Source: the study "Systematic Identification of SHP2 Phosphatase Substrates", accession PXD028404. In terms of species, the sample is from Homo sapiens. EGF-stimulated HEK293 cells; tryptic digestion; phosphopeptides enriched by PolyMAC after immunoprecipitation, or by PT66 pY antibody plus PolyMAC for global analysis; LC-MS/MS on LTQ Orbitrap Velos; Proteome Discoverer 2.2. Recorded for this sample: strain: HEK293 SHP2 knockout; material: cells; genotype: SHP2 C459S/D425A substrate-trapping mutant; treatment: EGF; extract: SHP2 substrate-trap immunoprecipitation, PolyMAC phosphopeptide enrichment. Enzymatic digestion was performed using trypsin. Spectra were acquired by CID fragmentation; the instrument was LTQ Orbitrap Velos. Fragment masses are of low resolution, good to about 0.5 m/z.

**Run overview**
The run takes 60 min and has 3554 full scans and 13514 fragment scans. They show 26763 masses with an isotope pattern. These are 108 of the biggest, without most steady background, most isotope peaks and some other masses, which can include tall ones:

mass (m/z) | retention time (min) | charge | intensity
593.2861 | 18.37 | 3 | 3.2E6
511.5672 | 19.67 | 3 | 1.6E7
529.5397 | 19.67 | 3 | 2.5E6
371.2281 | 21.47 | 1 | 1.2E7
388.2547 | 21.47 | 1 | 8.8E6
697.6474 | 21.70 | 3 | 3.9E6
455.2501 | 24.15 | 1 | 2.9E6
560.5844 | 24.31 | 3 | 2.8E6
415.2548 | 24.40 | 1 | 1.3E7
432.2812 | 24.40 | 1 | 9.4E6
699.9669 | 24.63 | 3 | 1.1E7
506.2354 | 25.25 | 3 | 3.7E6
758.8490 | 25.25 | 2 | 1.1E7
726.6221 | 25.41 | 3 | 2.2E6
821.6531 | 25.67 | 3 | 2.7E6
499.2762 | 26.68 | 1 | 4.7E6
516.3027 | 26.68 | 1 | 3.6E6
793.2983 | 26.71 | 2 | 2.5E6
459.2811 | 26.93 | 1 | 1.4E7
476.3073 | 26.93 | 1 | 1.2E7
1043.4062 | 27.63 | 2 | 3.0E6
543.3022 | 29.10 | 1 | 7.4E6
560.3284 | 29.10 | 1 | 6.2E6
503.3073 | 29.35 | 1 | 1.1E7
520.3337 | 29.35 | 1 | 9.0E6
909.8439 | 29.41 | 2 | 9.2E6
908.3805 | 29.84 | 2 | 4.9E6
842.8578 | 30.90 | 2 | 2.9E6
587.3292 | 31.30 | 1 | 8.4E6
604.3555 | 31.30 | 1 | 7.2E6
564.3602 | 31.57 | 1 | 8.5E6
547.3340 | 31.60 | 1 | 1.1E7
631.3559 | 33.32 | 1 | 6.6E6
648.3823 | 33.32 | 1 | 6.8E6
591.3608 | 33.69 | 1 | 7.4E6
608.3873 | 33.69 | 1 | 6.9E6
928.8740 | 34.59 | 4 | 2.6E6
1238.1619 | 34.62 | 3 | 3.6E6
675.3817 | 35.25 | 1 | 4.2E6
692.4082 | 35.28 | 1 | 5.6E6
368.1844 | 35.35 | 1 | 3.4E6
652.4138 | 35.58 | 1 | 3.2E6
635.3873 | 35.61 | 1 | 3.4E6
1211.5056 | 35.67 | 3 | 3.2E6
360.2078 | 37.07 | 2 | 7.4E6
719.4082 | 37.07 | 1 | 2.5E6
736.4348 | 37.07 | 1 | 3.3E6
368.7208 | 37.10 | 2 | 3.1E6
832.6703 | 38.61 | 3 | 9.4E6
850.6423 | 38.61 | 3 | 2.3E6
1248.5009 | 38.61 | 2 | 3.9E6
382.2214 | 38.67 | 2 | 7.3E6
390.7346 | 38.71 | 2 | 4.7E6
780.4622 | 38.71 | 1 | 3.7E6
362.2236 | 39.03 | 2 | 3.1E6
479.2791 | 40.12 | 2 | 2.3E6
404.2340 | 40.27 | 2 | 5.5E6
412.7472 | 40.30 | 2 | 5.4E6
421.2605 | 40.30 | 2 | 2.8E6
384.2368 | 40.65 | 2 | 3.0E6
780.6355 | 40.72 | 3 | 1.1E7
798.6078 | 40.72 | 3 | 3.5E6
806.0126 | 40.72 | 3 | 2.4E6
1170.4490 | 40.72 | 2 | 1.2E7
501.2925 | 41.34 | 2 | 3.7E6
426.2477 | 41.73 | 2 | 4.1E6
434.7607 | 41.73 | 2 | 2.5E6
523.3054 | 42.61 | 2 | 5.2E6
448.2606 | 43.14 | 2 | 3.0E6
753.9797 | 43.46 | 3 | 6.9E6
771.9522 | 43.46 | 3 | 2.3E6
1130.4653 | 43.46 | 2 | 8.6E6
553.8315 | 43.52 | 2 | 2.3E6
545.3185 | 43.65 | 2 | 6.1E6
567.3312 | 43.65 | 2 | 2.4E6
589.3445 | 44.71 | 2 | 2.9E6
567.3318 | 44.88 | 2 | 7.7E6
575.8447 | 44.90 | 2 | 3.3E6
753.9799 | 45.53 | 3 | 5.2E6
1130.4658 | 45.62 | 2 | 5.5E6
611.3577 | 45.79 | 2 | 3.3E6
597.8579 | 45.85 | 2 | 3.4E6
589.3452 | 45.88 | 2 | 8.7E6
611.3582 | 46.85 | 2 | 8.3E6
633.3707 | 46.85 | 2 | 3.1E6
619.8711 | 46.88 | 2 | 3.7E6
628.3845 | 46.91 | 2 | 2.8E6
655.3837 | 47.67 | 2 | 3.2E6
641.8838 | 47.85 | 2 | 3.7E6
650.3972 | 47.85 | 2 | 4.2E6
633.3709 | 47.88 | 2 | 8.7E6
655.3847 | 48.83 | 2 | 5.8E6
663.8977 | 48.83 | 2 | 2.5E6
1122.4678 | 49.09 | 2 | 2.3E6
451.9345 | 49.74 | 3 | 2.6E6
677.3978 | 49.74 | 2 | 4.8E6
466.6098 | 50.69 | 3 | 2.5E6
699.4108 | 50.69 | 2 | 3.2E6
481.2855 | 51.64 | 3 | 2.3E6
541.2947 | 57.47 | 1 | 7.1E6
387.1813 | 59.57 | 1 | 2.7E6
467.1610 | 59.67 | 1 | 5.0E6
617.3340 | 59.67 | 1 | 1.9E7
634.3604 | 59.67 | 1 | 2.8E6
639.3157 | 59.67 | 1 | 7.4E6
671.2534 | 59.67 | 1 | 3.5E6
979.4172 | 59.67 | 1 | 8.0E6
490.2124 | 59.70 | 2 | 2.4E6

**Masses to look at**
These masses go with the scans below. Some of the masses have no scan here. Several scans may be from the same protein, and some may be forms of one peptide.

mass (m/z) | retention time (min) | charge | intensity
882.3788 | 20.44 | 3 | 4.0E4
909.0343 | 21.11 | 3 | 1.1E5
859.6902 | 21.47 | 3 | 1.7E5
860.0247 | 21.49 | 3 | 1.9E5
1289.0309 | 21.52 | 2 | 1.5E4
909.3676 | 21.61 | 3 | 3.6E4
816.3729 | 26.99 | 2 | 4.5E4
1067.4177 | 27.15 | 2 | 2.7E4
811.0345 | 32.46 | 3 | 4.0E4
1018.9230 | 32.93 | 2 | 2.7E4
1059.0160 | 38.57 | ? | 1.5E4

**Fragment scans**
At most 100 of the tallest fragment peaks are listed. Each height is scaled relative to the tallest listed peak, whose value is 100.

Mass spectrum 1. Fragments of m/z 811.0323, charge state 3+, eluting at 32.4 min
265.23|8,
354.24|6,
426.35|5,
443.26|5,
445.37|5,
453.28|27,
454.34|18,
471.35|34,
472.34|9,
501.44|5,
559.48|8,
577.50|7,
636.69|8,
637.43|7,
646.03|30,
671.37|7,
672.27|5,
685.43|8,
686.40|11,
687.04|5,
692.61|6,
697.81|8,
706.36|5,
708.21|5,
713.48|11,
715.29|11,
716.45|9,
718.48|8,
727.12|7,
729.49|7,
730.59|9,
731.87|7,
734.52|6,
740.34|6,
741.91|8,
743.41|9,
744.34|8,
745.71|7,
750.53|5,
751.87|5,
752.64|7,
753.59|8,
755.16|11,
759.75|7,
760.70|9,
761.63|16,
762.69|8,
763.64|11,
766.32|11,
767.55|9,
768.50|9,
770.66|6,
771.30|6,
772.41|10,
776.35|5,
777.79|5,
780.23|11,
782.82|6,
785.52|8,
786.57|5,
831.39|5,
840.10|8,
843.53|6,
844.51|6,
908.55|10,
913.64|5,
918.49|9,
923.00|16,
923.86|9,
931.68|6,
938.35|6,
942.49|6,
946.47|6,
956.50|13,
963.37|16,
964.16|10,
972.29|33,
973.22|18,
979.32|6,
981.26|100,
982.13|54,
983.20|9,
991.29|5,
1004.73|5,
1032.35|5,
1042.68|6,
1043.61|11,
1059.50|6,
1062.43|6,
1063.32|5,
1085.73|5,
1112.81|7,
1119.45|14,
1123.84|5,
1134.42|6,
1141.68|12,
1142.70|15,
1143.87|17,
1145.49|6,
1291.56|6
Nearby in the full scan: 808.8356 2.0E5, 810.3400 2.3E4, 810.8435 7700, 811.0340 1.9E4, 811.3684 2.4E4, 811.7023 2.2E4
Assigned peaks: y7 (831.39) | y8 (918.49) | y10 (1062.43) | y11 (1119.45) | y14 2+ (646.03) | y17 2+ (766.32) | y22 2+ (981.26) | b5 (471.35) | b7 (715.29) | b8 (772.41) | b9 (843.53) | b12 (1042.68) | b13 (1141.68) | y15-H3PO4 (1291.56) | y15-H2O 2+ (686.40) | b4-H2O (354.24) | b5-H2O (453.28) | b5 isotope (472.34)
Possible sequences:
1) VGNTVPFGAGAAVGGGGGSSSS(ph)SEDVK	weak
2) VGNTVPFGAGAAVGGGGGSSSSS(ph)EDVK	weak
3) VGNTVPFGAGAAVGGGGGSSS(ph)SSEDVK	very weak
The doubt is over which residue is modified.
From: Insulin receptor substrate 1 (IRS1, P35568)

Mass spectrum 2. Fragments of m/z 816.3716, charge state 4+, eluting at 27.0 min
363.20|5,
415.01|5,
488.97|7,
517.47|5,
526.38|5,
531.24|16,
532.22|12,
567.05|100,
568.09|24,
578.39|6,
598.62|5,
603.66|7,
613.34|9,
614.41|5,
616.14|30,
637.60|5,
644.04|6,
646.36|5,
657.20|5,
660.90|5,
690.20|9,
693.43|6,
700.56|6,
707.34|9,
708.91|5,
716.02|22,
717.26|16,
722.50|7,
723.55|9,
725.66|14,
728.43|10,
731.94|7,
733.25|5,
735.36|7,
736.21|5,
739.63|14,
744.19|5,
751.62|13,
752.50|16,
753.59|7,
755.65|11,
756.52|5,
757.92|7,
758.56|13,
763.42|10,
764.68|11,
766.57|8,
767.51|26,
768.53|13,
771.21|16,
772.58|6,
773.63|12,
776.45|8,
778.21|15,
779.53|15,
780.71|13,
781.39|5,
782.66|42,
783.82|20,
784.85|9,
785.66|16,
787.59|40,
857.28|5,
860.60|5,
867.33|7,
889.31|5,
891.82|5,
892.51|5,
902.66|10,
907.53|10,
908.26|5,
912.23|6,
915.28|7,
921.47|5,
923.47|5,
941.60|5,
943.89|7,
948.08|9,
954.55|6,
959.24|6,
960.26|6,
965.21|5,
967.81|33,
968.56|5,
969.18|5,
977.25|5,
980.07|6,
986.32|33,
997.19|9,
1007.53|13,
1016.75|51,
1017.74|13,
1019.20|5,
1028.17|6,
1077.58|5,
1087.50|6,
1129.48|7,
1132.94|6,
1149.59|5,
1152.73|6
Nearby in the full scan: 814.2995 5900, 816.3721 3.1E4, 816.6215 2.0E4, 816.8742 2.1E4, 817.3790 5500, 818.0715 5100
Assigned peaks: no ion series assigned
Possible sequences: unidentified

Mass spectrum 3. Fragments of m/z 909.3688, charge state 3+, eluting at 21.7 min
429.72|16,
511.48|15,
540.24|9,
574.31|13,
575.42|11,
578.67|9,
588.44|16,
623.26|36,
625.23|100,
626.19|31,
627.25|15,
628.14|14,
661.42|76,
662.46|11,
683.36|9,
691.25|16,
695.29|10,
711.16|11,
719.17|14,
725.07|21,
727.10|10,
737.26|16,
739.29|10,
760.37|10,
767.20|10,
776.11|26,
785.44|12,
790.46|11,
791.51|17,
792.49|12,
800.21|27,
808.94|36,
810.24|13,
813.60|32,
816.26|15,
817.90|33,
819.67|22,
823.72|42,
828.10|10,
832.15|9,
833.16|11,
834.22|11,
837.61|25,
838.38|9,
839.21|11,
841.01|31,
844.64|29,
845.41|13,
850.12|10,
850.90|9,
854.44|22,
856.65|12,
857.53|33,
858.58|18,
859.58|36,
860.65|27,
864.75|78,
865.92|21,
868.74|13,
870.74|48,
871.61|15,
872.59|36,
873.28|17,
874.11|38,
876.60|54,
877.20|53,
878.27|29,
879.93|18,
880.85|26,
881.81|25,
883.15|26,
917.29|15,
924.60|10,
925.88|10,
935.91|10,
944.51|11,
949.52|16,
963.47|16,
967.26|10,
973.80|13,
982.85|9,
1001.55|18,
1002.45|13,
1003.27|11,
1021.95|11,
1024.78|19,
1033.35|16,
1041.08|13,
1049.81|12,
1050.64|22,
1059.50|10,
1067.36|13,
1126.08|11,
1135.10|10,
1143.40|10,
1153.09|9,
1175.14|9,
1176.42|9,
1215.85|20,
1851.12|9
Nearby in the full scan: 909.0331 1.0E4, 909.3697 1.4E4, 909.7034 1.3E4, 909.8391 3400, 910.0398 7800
Assigned peaks: y5 (574.31) | y6 (661.42) | y7 (760.37) | y8 (857.53) | y9 (944.51) | y10 (1001.55) | y15 2+ (776.11) | y19 2+ (1021.95) | y22 2+ (1143.40) | b20 2+ (1033.35) | b9-H3PO4 (834.22) | b13-H3PO4 2+ (623.26) | y15-H3PO4 2+ or y14 2+ (727.10) | precursor-H3PO4 3+ (876.60) | y6 isotope (662.46) | y8 isotope (858.58) | y10 isotope (1002.45)
Possible sequences:
1) AS(ph)SDGEGTM(ox)SRPAS(ph)VDGSPVSPSTNR via the M+1 peak	very weak
2) ASS(ph)DGEGTM(ox)SRPAS(ph)VDGSPVSPSTNR via the M+1 peak	very weak
3) AS(ph)SDGEGTM(ox)S(ph)RPASVDGSPVSPSTNR via the M+1 peak	very weak
4) ASS(ph)DGEGTM(ox)S(ph)RPASVDGSPVSPSTNR via the M+1 peak	very weak
The doubt is over which residue is modified.
From: Insulin receptor substrate 1 (IRS1, P35568)

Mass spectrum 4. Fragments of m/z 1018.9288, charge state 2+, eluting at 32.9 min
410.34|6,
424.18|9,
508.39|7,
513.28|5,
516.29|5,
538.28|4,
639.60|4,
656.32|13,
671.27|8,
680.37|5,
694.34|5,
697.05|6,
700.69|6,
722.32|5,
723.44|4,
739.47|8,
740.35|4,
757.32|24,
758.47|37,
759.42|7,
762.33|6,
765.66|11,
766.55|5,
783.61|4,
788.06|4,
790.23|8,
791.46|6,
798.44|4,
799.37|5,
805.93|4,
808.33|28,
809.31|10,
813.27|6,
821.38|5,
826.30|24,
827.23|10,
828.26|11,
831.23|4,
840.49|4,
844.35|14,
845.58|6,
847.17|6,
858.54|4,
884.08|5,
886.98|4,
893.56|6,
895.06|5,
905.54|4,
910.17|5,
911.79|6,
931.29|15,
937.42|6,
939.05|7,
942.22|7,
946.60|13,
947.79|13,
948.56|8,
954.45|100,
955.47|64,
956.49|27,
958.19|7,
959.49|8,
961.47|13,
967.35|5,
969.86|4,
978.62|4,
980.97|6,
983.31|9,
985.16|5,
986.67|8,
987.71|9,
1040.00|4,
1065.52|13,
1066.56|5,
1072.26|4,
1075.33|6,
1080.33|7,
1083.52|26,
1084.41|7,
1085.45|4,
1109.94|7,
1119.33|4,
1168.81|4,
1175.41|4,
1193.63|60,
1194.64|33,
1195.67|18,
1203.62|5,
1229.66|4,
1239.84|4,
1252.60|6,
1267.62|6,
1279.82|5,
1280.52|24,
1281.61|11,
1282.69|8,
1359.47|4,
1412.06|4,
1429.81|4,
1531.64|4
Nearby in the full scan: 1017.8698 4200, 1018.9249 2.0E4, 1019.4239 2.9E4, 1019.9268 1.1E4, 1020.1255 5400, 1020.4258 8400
Assigned peaks: y4 (508.39) | y5 (671.27) | y6 (758.47) | y8 (954.45) | y11 (1193.63) | y12 (1280.52) | b5 (656.32) | b6 (757.32) | b7 (844.35) | b10 (1083.52) | y7-NH3 (840.49) | b3-H2O (424.18) | b6-H2O (739.47) | b7-H2O (826.30) | b10-H2O (1065.52) | y6 isotope (759.42) | y8 isotope (955.47) | b10 isotope (1084.41) | y11 isotope (1194.64) | y12 isotope (1281.61)
Possible sequences:
1) (pyro)-QSY(ph)VDTSPAAPVSYADM(ox)R	strong
2) (pyro)-QS(ph)YVDTSPAAPVSYADM(ox)R	very weak
The doubt is over which residue is modified.
From: Insulin receptor substrate 1 (IRS1, P35568)

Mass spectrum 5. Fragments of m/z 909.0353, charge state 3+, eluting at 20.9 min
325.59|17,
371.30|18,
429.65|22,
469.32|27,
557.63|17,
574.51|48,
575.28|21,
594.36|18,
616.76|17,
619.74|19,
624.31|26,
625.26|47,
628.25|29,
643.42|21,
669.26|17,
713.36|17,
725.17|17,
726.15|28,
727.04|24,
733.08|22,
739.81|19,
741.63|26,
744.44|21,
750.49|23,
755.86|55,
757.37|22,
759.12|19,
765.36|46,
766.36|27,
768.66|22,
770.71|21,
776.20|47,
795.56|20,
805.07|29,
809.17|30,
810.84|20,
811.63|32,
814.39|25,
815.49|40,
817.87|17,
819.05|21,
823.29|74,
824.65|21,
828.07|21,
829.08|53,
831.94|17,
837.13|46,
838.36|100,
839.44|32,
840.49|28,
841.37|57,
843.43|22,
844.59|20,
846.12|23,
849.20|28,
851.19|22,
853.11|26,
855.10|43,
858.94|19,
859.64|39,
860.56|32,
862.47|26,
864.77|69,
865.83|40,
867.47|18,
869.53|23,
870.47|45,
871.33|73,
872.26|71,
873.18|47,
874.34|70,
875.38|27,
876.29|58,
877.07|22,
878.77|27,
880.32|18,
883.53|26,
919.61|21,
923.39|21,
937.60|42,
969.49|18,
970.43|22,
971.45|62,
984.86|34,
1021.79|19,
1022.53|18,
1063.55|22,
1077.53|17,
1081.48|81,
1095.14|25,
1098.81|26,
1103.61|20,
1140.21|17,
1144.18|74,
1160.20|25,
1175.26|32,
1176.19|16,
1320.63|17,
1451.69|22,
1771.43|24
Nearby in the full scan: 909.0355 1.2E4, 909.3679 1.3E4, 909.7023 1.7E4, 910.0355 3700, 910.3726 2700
Assigned peaks: y5 (574.51) | y6 (741.63) | y6 2+ (371.30) | y8 (937.60) | y8 2+ (469.32) | y10 (1081.48) | y15 2+ (776.20) | y19 2+ (1021.79) | b15 2+ (765.36) | b16 2+ (823.29) | y6-H3PO4 (643.42) | y8-H2O (919.61) | y10-H2O (1063.55) | y16-H3PO4 2+ (805.07) | b11-H3PO4 (1077.53) | b18-H3PO4 2+ (846.12) | precursor-H3PO4 3+ (876.29)
Possible sequences:
1) ASS(ph)DGEGTM(ox)SRPASVDGSPVS(ph)PSTNR	weak
2) AS(ph)SDGEGTM(ox)SRPASVDGSPVS(ph)PSTNR	very weak
The doubt is over which residue is modified.
From: Insulin receptor substrate 1 (IRS1, P35568), if the peptide is right

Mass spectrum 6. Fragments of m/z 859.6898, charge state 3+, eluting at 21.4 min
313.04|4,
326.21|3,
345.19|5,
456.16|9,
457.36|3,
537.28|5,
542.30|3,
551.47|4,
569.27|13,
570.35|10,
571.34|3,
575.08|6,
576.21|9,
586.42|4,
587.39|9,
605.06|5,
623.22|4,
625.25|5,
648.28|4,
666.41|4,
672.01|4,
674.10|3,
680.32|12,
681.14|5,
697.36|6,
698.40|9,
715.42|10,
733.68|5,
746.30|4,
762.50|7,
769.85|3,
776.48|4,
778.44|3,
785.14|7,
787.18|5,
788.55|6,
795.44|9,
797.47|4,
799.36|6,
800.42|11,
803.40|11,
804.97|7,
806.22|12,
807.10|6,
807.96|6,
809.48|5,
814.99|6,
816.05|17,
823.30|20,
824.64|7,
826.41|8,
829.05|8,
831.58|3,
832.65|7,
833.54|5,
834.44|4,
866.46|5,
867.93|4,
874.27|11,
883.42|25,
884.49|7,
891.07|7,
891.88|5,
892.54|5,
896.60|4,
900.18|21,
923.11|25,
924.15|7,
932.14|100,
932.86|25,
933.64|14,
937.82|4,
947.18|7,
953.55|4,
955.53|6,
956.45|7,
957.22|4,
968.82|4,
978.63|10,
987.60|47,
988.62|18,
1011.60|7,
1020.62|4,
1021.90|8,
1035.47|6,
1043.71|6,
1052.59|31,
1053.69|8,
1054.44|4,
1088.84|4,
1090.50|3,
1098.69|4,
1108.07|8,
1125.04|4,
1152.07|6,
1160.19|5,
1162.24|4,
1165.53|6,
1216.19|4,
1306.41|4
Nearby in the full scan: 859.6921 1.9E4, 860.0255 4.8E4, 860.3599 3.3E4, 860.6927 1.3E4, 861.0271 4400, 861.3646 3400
Assigned peaks: y3 (537.28) | y4 (666.41) | y5 (795.44) | y7 (953.55) | y8 (1054.44) | y15 2+ (932.14) | y17 2+ (1052.59) | y20 3+ (806.22) | b5 (587.39) | b6 (715.42) | y9-H2O (1165.53) | y15-H2O 2+ (923.11) | b4-H2O (456.16) | b5-H2O or b10 2+ (569.27) | b8 or y14 2+ (883.42) | b4-H2O isotope (457.36)
Possible sequences:
1) C[+58.0055]PSQLQPAPREEETGTEEY[+79.9663]M[+15.9949]K	strong
From: Insulin receptor substrate 1 (IRS1, P35568)

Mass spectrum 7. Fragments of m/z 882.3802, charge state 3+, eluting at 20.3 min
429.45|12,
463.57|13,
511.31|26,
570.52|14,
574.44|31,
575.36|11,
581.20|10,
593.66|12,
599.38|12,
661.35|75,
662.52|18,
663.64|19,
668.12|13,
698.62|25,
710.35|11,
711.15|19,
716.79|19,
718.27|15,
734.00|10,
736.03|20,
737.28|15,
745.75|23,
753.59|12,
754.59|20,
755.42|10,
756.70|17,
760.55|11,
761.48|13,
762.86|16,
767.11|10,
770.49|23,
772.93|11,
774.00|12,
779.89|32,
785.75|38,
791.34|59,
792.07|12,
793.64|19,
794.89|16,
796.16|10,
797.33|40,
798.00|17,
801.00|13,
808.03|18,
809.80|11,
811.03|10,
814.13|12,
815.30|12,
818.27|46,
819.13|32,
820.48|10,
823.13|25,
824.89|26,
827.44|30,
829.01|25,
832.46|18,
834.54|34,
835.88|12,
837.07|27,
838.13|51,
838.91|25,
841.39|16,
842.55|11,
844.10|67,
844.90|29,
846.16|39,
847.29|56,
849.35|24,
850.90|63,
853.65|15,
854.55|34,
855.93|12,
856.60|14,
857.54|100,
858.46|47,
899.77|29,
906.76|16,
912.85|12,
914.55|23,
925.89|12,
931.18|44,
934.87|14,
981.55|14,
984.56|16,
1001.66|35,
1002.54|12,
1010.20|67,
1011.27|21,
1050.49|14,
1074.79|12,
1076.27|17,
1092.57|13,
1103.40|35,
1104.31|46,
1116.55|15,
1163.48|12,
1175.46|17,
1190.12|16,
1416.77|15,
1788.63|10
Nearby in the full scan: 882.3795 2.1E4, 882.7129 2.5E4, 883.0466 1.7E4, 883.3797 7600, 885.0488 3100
Assigned peaks: y5 (574.44) | y6 (661.35) | y7 (760.55) | y8 (857.54) | y8 2+ (429.45) | y10 (1001.66) | y11 (1116.55) | y18 2+ (931.18) | y19 2+ (981.55) | y20 2+ (1010.20) | y21 2+ (1074.79) | y22 2+ (1103.40) | b11 (1175.46) | b16 2+ (823.13) | b18 (1788.63) | b16-H3PO4 2+ (774.00) | b18-H3PO4 2+ (846.16) | b22-H2O 2+ (1076.27) | y15 2+ or y22 3+ (736.03) | y16 2+ or b16-H2O 2+ (814.13) | y5 isotope (575.36) | y6 isotope (662.52) | y8 isotope (858.46) | y10 isotope (1002.54)
Possible sequences:
1) AS(ph)SDGEGTM(ox)SRPASVDGSPVSPSTNR	weak
2) ASS(ph)DGEGTM(ox)SRPASVDGSPVSPSTNR	weak
The doubt is over which residue is modified.
From: Insulin receptor substrate 1 (IRS1, P35568)

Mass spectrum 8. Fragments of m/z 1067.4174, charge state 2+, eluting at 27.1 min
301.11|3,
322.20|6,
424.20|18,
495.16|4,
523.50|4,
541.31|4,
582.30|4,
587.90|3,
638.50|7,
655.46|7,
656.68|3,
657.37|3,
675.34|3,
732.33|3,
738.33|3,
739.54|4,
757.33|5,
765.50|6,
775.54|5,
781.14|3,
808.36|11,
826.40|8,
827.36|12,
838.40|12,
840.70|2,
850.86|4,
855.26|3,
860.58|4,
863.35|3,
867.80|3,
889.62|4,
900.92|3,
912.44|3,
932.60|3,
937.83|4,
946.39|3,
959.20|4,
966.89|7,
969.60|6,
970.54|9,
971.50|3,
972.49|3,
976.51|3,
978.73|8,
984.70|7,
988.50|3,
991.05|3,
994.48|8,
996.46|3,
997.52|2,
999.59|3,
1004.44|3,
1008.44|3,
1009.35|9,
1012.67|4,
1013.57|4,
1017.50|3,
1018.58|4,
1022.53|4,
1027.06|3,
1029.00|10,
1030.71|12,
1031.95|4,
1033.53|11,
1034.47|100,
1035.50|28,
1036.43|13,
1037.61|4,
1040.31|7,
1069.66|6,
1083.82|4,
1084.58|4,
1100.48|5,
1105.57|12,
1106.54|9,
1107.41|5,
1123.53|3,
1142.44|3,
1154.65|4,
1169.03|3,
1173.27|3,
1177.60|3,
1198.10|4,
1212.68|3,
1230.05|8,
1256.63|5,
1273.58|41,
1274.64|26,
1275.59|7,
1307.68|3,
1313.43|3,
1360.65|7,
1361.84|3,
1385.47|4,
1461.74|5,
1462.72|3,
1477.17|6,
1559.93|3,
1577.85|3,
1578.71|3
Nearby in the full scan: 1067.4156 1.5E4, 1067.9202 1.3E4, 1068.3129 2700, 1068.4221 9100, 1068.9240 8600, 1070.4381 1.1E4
Assigned peaks: y2 (322.20) | y6 (838.40) | y8 (1034.47) | y9 (1105.57) | y11 (1273.58) | y12 (1360.65) | y13 (1461.74) | b10 (1100.48) | y8-NH3 (1017.50) | y11-NH3 (1256.63) | b4-NH3 (541.31) | b6-NH3 (757.33) | b8-H3PO4 (860.58) | y8 isotope (1035.50) | y9 isotope (1106.54) | y11 isotope (1274.64) | y12 isotope (1361.84) | y13 isotope (1462.72)
Possible sequences:
1) QS(ph)YVDTSPAAPVSY(ph)ADM(ox)R	weak
2) QSY(ph)VDTSPAAPVSY(ph)ADM(ox)R	weak
The doubt is over which residue is modified.
From: Insulin receptor substrate 1 (IRS1, P35568)

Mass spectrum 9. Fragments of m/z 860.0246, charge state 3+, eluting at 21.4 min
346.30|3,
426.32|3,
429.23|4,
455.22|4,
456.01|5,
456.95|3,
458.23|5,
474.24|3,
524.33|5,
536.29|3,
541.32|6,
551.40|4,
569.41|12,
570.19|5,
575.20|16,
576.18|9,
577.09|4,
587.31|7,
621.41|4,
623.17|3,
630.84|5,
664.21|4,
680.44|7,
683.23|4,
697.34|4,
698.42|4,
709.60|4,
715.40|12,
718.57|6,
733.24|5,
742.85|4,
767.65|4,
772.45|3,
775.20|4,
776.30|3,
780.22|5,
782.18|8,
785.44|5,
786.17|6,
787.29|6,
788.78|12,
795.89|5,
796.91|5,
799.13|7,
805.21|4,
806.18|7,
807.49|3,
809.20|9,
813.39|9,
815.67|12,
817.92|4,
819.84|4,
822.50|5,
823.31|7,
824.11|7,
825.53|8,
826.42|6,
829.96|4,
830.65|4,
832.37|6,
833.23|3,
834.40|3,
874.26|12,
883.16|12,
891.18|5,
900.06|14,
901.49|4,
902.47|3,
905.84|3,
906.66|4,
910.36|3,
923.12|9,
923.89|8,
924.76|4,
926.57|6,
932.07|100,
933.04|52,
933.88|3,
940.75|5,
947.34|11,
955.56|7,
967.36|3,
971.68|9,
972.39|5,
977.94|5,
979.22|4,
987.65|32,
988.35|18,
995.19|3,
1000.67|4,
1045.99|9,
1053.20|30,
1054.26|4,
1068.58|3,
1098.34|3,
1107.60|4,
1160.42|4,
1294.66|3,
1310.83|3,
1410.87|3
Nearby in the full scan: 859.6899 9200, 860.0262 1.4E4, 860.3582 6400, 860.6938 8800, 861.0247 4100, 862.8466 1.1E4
Assigned peaks: y5 (715.40) | y15 2+ (932.07) | y17 2+ (1053.20) | b4 (474.24) | b5 (587.31) | b7 (813.39) | b10 2+ (569.41) | y14-H2O 2+ (874.26) | y16-H3PO4 2+ (947.34) | y16-H2O 2+ or b17-H2O 2+ (987.65)
Possible sequences:
1) C[+58.0055]PSQLQ[+0.9840]PAPREEET[+79.9663]GTEEYM[+15.9949]K	weak
2) C[+58.0055]PSQLQPAPREEETGTEEY[+79.9663]M[+15.9949]K via the M+1 peak	very weak
3) C[+58.0055]PSQLQPAPREEET[+79.9663]GTEEYM[+15.9949]K via the M+1 peak	very weak
From: Insulin receptor substrate 1 (IRS1, P35568)

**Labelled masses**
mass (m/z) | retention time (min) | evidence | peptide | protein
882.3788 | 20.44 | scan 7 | AS(ph)SDGEGTM(ox)SRPASVDGSPVSPSTNR (site uncertain) | IRS1
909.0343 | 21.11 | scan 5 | ASS(ph)DGEGTM(ox)SRPASVDGSPVS(ph)PSTNR (only a guess) | IRS1, if the peptide is right
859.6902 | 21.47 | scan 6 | C[+58.0055]PSQLQPAPREEETGTEEY[+79.9663]M[+15.9949]K | IRS1
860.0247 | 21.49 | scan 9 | C[+58.0055]PSQLQ[+0.9840]PAPREEET[+79.9663]GTEEYM[+15.9949]K (modification uncertain) | IRS1
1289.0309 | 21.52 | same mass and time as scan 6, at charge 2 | C[+58.0055]PSQLQPAPREEETGTEEY[+79.9663]M[+15.9949]K | IRS1
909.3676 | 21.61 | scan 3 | AS(ph)SDGEGTM(ox)SRPAS(ph)VDGSPVSPSTNR via the M+1 peak (site uncertain) | IRS1
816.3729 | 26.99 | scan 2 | unknown | -
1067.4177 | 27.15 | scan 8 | QS(ph)YVDTSPAAPVSY(ph)ADM(ox)R (site uncertain) | IRS1
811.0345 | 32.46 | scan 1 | VGNTVPFGAGAAVGGGGGSSSS(ph)SEDVK (site uncertain) | IRS1
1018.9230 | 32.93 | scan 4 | (pyro)-QSY(ph)VDTSPAAPVSYADM(ox)R (site uncertain) | IRS1
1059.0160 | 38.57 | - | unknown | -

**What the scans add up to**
- Scans 1, 3, 4, 6, 7, 8 and 9: 4 peptides of Insulin receptor substrate 1 (IRS1, P35568). These scans cover residues 328-353, 923-943, 999-1016 and 1113-1139 of its 1242 residues. Scan 5 may belong here too.